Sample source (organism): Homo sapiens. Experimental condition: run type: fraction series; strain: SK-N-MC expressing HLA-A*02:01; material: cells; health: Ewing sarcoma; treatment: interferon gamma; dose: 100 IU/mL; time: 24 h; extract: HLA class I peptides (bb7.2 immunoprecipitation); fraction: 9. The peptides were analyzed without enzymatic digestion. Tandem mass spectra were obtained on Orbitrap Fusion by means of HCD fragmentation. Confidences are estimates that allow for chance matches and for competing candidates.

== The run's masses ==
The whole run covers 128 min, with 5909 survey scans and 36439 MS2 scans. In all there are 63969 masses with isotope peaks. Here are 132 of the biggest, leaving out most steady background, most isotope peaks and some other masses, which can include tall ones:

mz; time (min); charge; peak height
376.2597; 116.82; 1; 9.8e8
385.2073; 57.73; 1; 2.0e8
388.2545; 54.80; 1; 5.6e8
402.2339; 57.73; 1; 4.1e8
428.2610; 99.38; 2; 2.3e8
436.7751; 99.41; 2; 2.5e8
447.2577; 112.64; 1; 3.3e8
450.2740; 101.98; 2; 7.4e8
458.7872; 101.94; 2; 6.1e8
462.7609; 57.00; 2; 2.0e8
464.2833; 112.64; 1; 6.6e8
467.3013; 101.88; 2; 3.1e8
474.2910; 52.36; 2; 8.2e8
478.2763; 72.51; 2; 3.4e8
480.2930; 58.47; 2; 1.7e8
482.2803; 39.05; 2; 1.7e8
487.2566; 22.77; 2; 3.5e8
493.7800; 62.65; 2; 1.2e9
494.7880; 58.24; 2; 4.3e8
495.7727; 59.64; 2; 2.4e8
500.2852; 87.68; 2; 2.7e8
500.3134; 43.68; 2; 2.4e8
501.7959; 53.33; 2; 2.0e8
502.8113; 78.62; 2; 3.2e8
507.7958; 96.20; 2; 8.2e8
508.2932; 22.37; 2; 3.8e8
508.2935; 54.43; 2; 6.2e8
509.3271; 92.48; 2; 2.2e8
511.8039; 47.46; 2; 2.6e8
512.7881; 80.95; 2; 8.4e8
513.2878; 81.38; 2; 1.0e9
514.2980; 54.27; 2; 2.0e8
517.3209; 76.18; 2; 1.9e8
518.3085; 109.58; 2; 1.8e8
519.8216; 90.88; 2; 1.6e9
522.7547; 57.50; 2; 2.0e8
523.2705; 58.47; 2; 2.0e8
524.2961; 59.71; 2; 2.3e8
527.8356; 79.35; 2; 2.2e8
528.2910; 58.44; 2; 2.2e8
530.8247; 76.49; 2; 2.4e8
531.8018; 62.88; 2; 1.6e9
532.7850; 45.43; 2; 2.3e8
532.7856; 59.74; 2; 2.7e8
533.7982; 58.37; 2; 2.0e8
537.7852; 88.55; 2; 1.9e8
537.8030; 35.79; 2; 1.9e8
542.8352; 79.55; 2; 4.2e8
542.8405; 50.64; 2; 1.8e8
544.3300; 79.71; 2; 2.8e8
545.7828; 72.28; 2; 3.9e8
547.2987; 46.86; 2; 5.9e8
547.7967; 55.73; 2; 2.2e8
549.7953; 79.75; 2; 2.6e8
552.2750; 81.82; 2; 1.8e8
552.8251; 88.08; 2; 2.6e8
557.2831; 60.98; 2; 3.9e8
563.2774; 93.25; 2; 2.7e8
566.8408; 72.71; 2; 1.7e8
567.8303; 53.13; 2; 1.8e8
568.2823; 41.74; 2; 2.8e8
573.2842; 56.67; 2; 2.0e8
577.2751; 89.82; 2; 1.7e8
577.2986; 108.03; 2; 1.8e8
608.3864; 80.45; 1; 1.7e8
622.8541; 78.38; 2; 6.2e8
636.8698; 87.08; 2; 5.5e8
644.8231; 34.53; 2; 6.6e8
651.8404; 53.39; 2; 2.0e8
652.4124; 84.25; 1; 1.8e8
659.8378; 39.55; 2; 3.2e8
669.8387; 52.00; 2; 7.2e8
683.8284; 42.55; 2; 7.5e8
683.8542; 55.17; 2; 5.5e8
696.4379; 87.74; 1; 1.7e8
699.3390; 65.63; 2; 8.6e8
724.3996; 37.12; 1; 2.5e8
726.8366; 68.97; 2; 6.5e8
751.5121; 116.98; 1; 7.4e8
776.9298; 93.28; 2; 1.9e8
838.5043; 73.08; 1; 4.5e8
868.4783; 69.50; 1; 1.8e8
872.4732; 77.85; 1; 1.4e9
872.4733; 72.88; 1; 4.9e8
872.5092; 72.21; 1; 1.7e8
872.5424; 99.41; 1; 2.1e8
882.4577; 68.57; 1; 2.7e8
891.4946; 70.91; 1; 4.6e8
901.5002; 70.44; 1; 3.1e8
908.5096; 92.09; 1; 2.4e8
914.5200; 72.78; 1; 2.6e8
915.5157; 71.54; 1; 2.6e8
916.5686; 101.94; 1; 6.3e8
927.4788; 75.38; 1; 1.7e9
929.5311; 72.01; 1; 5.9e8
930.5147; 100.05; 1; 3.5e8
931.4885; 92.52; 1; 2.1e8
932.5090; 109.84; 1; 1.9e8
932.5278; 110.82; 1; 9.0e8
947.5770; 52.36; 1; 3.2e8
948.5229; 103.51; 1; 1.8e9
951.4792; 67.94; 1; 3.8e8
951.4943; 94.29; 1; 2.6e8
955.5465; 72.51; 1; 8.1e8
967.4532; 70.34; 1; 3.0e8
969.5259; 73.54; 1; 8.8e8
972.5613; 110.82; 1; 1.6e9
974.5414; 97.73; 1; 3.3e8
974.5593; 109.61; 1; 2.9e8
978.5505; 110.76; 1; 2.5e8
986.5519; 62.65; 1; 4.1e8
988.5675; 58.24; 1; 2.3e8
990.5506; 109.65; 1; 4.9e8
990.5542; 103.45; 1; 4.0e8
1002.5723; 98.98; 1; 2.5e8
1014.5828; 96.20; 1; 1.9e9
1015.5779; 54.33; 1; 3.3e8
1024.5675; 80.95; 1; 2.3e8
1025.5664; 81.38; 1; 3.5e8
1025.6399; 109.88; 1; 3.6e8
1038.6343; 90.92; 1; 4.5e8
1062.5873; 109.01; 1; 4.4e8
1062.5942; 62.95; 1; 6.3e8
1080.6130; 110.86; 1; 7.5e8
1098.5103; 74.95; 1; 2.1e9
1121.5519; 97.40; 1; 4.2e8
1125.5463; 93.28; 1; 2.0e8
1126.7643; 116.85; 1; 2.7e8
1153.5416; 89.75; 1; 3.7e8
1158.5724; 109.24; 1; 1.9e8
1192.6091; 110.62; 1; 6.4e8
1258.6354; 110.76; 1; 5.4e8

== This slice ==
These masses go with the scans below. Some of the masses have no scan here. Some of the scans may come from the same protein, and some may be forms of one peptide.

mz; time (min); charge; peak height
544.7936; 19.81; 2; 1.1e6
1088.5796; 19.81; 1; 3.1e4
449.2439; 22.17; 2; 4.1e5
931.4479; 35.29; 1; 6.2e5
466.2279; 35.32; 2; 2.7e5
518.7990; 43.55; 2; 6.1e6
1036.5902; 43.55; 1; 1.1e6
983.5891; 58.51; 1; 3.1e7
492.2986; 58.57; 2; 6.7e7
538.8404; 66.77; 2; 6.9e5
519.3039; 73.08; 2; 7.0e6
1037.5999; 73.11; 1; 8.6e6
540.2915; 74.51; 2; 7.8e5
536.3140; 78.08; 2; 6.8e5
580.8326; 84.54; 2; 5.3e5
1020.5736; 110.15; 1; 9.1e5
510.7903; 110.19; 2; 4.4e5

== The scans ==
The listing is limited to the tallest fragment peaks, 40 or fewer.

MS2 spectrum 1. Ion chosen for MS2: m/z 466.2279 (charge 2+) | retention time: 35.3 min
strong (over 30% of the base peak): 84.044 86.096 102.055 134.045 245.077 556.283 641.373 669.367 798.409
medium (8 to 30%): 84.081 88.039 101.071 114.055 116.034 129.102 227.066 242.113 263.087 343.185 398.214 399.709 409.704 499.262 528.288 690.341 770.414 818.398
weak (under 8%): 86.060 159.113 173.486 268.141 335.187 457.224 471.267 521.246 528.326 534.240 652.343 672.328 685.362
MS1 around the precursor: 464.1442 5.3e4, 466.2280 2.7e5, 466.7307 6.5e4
Top hit: (ac)-AQRTGLED, probability 0.99
Peak identities:
| m/z | ion |
|---|---|
| 84.044 | E-18 immonium |
| 86.060 | a1 |
| 86.096 | L/I immonium |
| 88.039 | D immonium |
| 101.071 | Q immonium |
| 102.055 | E immonium |
| 114.055 | b1 |
| 116.034 | y1-18 |
| 134.045 | y1 |
| 242.113 | b2 |
| 245.077 | y2-18 |
| 263.087 | y2 |
| 335.187 | b6^2 |
| 398.214 | b3 |
| 399.709 | b7^2 |
| 409.704 | y7^2 |
| 457.224 | precursor-18^2 |
| 471.267 | a4 |
| 499.262 | b4 |
| 528.288 | a5 |
| 534.240 | y5 |
| 556.283 | b5 |
| 641.373 | a6 |
| 652.343 | b6-17 |
| 669.367 | b6 |
| 672.328 | y6-18 |
| 690.341 | y6 |
| 770.414 | a7 |
| 798.409 | b7 |
| 818.398 | y7 |

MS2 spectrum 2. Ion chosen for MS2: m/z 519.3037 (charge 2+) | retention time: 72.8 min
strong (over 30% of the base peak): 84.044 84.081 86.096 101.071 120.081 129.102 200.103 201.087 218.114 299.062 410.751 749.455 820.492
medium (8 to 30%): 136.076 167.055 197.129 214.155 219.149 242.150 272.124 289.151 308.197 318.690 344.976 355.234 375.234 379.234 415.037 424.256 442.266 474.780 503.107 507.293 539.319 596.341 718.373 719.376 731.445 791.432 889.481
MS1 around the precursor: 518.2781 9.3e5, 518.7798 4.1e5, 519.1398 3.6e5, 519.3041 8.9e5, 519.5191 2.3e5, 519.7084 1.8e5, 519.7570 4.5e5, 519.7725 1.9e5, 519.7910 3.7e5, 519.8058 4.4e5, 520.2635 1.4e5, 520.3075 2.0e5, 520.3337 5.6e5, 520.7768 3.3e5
Top hit: QLISPPLAQA, probability 0.99
Peak identities:
| m/z | ion |
|---|---|
| 84.044 | Q-17 immonium |
| 86.096 | L/I immonium |
| 101.071 | a1 |
| 200.103 | y2-18 |
| 201.087 | y2-17 |
| 214.155 | a2 |
| 218.114 | y2 |
| 242.150 | b2 |
| 272.124 | y3-17 |
| 289.151 | y3 |
| 308.197 | internal PPL |
| 355.234 | b3 |
| 379.234 | internal PPLA |
| 424.256 | b4-18 |
| 442.266 | b4 |
| 507.293 | internal PPLAQ |
| 539.319 | b5 |
| 596.341 | y6 |
| 731.445 | b7-18 |
| 749.455 | b7 |
| 820.492 | b8 |

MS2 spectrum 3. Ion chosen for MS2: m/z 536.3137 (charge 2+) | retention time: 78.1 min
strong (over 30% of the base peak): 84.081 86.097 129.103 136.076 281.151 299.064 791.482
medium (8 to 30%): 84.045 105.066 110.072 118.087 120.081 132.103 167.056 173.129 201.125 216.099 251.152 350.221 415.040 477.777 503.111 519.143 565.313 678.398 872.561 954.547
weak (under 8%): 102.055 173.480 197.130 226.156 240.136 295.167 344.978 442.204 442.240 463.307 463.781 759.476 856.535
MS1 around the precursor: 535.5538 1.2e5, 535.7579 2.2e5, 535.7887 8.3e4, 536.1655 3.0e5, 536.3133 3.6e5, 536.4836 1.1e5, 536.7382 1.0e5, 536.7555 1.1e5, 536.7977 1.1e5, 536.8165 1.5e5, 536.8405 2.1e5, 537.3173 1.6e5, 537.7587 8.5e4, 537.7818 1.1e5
Top hit: SQLVHLIYV, probability 0.99
Peak identities:
| m/z | ion |
|---|---|
| 84.045 | Q-17 immonium |
| 86.097 | L/I immonium |
| 110.072 | H immonium |
| 118.087 | y1 |
| 136.076 | Y immonium |
| 216.099 | b2 |
| 251.152 | internal HL |
| 281.151 | y2 |
| 350.221 | internal LVH |
| 463.307 | internal LVHL |
| 477.777 | b8^2 |
| 565.313 | b5 |
| 678.398 | b6 |
| 791.482 | b7 |
| 856.535 | y7 |
| 954.547 | b8 |

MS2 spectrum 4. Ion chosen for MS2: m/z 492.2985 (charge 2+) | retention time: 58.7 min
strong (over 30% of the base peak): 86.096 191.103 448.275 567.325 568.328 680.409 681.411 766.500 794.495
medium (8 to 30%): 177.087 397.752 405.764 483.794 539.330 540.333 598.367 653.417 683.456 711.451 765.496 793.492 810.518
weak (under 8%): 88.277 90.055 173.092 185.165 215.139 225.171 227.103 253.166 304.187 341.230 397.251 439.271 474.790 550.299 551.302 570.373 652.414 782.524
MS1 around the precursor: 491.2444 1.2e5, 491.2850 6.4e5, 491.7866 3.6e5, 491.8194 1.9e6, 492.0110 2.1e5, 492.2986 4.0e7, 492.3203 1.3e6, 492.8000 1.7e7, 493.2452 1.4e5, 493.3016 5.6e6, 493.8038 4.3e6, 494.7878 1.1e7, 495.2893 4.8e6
Top hit: RLAPEIITA, probability 0.99
Peak identities:
| m/z | ion |
|---|---|
| 86.096 | L/I immonium |
| 90.055 | y1 |
| 173.092 | y2-18 |
| 191.103 | y2 |
| 253.166 | b2-17 |
| 304.187 | y3 |
| 341.230 | b3 |
| 397.251 | b7^2 |
| 539.330 | a5 |
| 550.299 | b5-17 |
| 567.325 | b5 |
| 652.414 | a6 |
| 680.409 | b6 |
| 765.496 | a7 |
| 793.492 | b7 |

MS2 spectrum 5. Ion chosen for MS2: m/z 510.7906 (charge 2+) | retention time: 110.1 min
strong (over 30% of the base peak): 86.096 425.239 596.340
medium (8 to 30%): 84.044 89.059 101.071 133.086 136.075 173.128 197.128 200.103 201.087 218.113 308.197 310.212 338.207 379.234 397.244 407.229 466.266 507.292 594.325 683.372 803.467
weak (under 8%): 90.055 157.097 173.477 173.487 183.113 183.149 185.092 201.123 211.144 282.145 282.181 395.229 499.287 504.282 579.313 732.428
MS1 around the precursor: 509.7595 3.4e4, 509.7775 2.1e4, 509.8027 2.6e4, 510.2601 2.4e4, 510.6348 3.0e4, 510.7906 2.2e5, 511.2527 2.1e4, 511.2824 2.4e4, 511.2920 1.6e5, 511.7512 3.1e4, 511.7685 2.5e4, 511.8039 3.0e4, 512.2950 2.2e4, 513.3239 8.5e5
Compared with scan 2, the neutral mass is about 17.03 Da lighter. The peaks in common include that scan's y2 and y6. Moved by the same mass: that scan's b3 to 338.207, b4 to 425.239, b7 to 732.428, b8 to 803.467.
Top hit: (pyro)-QLISPPLAQA, probability 0.99
Peak identities:
| m/z | ion |
|---|---|
| 84.044 | a1 |
| 86.096 | L/I immonium |
| 90.055 | y1 |
| 101.071 | Q immonium |
| 157.097 | internal SP-28 |
| 173.128 | internal IS-28 |
| 183.113 | internal IS-18 |
| 183.149 | internal PL-28 |
| 185.092 | internal SP |
| 197.128 | a2 |
| 200.103 | y2-18 |
| 201.087 | y2-17 |
| 201.123 | internal IS |
| 211.144 | internal PL |
| 218.113 | y2 |
| 282.145 | internal SPP |
| 282.181 | internal PLA |
| 308.197 | internal PPL |
| 310.212 | a3 |
| 338.207 | b3 |
| 379.234 | internal PPLA |
| 395.229 | internal ISPP |
| 397.244 | a4 |
| 407.229 | b4-18 |
| 425.239 | b4 |
| 499.287 | y5 |
| 504.282 | b5-18 |
| 507.292 | internal PPLAQ |
| 579.313 | y6-17 |
| 596.340 | y6 |
| 683.372 | y7 |
| 732.428 | b7 |
| 803.467 | b8 |

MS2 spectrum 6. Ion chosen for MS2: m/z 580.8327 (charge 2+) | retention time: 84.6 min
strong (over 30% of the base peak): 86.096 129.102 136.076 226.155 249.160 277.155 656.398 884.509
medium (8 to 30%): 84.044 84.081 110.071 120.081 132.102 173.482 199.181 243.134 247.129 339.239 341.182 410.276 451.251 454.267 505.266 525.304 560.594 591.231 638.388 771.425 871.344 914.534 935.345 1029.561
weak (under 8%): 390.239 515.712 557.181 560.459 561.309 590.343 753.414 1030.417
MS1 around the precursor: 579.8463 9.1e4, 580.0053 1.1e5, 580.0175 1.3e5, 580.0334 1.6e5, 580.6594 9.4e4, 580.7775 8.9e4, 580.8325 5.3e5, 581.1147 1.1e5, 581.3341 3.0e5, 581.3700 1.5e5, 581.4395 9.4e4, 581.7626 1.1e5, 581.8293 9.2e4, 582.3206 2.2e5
Top hit: YLLDPKIADL, probability 0.99
Peak identities:
| m/z | ion |
|---|---|
| 84.081 | K-17 immonium |
| 86.096 | L/I immonium |
| 132.102 | y1 |
| 136.076 | Y immonium |
| 226.155 | internal PK |
| 247.129 | y2 |
| 249.160 | a2 |
| 277.155 | b2 |
| 339.239 | internal PKI |
| 341.182 | internal DPK |
| 390.239 | b3 |
| 410.276 | internal PKIA |
| 454.267 | internal LDPK |
| 505.266 | b4 |
| 525.304 | internal PKIAD |
| 638.388 | y6-18 |
| 656.398 | y6 |
| 753.414 | y7-18 |
| 771.425 | y7 |
| 884.509 | y8 |
| 914.534 | b8 |
| 1029.561 | b9 |

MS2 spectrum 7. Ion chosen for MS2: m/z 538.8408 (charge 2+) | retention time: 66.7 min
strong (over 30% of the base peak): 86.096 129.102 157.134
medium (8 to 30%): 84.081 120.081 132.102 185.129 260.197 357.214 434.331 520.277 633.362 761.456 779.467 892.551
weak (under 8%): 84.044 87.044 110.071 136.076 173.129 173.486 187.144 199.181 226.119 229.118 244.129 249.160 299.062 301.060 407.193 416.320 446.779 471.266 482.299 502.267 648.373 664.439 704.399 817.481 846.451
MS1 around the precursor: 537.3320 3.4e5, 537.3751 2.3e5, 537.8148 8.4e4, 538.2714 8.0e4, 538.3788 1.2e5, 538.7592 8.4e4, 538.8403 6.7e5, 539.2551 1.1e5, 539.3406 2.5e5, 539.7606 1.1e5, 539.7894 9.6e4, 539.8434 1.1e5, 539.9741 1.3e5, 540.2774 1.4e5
Top hit: AIIDKYIKL, probability 0.99
Peak identities:
| m/z | ion |
|---|---|
| 84.081 | K-17 immonium |
| 86.096 | L/I immonium |
| 132.102 | y1 |
| 136.076 | Y immonium |
| 157.134 | a2 |
| 185.129 | b2 |
| 229.118 | internal ID |
| 244.129 | internal DK |
| 260.197 | y2 |
| 357.214 | internal IDK |
| 407.193 | internal DKY |
| 446.779 | y7^2 |
| 520.277 | internal IDKY |
| 664.439 | y5 |
| 704.399 | b6 |
| 761.456 | y6-18 |
| 779.467 | y6 |
| 817.481 | b7 |
| 892.551 | y7 |

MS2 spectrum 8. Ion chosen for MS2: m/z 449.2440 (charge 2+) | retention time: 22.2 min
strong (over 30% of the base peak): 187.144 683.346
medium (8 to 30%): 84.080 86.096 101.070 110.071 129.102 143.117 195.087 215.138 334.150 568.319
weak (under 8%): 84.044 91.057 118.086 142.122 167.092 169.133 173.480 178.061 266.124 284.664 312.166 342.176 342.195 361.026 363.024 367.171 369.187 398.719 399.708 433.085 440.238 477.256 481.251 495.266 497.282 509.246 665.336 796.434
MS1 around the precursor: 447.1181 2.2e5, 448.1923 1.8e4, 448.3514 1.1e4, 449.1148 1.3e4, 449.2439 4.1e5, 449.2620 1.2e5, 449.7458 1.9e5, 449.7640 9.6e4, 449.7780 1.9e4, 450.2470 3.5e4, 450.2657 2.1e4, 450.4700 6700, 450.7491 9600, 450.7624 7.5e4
Top hit: TLDAKGHGV, probability 0.99
Peak identities:
| m/z | ion |
|---|---|
| 84.080 | K-17 immonium |
| 86.096 | L/I immonium |
| 110.071 | H immonium |
| 118.086 | y1 |
| 167.092 | internal GH-28 |
| 187.144 | a2 |
| 195.087 | internal GH |
| 215.138 | b2 |
| 284.664 | y6^2 |
| 312.166 | y3 |
| 342.176 | y7^2 |
| 369.187 | y4 |
| 398.719 | y8^2 |
| 440.238 | precursor-18^2 |
| 497.282 | y5 |
| 568.319 | y6 |
| 665.336 | y7-18 |
| 683.346 | y7 |
| 796.434 | y8 |

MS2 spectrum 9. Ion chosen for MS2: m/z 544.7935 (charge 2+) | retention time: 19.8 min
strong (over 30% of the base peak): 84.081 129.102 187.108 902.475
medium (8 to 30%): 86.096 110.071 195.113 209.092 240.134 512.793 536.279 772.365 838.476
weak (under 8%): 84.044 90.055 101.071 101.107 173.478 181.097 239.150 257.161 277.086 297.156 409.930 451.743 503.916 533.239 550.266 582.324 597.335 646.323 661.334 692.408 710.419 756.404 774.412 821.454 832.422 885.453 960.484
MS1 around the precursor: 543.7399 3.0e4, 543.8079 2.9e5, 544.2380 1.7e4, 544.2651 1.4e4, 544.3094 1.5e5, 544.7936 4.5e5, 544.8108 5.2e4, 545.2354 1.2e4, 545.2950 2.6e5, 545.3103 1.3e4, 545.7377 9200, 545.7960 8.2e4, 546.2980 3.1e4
Top hit: KQM(ox)EKIQPA, probability 0.99
Peak identities:
| m/z | ion |
|---|---|
| 84.044 | E-18 immonium |
| 84.081 | K-17 immonium |
| 86.096 | L/I immonium |
| 90.055 | y1 |
| 101.071 | Q immonium |
| 101.107 | a1 |
| 187.108 | y2 |
| 239.150 | b2-18 |
| 240.134 | b2-17 |
| 257.161 | b2 |
| 277.086 | internal M(ox)E |
| 297.156 | y3-18 |
| 451.743 | b7^2 |
| 512.793 | precursor-64^2 |
| 533.239 | b4 |
| 536.279 | precursor-17^2 |
| 597.335 | b5-64 |
| 661.334 | b5 |
| 710.419 | b6-64 |
| 756.404 | b6-18 |
| 774.412 | b6 |
| 832.422 | y7 |
| 838.476 | b7-64 |
| 885.453 | b7-17 |
| 902.475 | b7 |
| 960.484 | y8 |

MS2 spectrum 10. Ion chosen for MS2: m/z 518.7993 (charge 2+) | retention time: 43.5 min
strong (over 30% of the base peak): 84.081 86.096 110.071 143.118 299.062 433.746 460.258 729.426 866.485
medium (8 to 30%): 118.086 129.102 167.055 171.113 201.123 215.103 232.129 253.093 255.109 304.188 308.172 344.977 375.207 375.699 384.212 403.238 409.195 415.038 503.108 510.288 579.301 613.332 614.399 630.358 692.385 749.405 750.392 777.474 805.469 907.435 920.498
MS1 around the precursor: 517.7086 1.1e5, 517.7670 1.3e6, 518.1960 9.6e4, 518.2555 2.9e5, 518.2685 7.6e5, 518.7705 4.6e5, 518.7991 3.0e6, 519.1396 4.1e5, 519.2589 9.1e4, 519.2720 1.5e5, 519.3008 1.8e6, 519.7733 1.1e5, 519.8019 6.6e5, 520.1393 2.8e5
Top hit: AVHDRLLNV, probability 0.99
Peak identities:
| m/z | ion |
|---|---|
| 86.096 | L/I immonium |
| 110.071 | H immonium |
| 118.086 | y1 |
| 143.118 | a2 |
| 171.113 | b2 |
| 215.103 | y2-17 |
| 232.129 | y2 |
| 253.093 | internal HD |
| 308.172 | b3 |
| 403.238 | b7^2 |
| 409.195 | internal HDR |
| 433.746 | y7^2 |
| 460.258 | b8^2 |
| 510.288 | precursor-17^2 |
| 579.301 | b5 |
| 614.399 | y5 |
| 692.385 | b6 |
| 729.426 | y6 |
| 777.474 | a7 |
| 805.469 | b7 |
| 866.485 | y7 |

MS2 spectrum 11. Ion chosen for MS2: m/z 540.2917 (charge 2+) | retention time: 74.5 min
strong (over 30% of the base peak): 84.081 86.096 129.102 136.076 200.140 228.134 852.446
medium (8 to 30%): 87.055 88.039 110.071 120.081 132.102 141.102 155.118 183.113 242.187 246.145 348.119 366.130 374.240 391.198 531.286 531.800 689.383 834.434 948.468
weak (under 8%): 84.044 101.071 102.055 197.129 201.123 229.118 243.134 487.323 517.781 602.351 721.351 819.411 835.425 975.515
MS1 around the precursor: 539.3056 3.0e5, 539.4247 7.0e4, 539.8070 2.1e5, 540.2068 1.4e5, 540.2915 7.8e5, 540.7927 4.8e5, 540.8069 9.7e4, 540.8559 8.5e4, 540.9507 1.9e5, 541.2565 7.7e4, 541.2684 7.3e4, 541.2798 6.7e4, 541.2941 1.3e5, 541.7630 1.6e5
Top hit: NLYSDLKNL, probability 0.99
Peak identities:
| m/z | ion |
|---|---|
| 84.081 | K-17 immonium |
| 86.096 | L/I immonium |
| 87.055 | a1 |
| 88.039 | D immonium |
| 132.102 | y1 |
| 136.076 | Y immonium |
| 200.140 | a2 |
| 228.134 | b2 |
| 229.118 | y2-17 |
| 242.187 | internal LK |
| 246.145 | y2 |
| 348.119 | internal YSD-18 |
| 366.130 | internal YSD |
| 374.240 | y3 |
| 391.198 | b3 |
| 487.323 | y4 |
| 531.286 | precursor-18^2 |
| 602.351 | y5 |
| 689.383 | y6 |
| 834.434 | b7 |
| 835.425 | y7-17 |
| 852.446 | y7 |

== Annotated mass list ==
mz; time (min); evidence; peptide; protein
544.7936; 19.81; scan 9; KQM(ox)EKIQPA; PFDN5
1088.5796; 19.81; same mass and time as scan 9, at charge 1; KQM(ox)EKIQPA; PFDN5
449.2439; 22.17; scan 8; TLDAKGHGV; ERCC2
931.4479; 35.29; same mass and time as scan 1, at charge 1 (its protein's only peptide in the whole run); (ac)-AQRTGLED; MYH10 (rests on one peptide)
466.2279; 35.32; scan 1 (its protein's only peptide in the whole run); (ac)-AQRTGLED; MYH10 (rests on one peptide)
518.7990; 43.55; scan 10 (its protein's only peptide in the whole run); AVHDRLLNV; WDR43 (rests on one peptide)
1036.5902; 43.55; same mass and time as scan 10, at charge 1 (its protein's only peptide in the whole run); AVHDRLLNV; WDR43 (rests on one peptide)
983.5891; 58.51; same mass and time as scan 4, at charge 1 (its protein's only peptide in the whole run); RLAPEIITA; PEAK1 (rests on one peptide)
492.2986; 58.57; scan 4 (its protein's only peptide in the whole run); RLAPEIITA; PEAK1 (rests on one peptide)
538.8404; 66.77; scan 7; AIIDKYIKL; RETSAT
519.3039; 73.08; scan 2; QLISPPLAQA; TMPO
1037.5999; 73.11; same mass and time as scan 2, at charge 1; QLISPPLAQA; TMPO
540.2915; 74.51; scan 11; NLYSDLKNL; RETSAT
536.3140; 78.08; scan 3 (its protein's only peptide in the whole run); SQLVHLIYV; FASTKD5 (rests on one peptide)
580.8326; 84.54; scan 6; YLLDPKIADL; ERCC2
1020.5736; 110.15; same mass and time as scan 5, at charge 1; (pyro)-QLISPPLAQA; TMPO
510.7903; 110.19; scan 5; (pyro)-QLISPPLAQA; TMPO

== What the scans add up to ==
- Scans 6 and 8: 2 peptides of General transcription and DNA repair factor IIH helicase subunit XPD (ERCC2, P18074). These scans cover residues 31-39 and 211-220 of its 760 residues.
- Scans 7 and 11: 2 peptides of All-trans-retinol 13,14-reductase (RETSAT, Q6NUM9). These scans cover residues 189-197 and 591-599 of its 610 residues.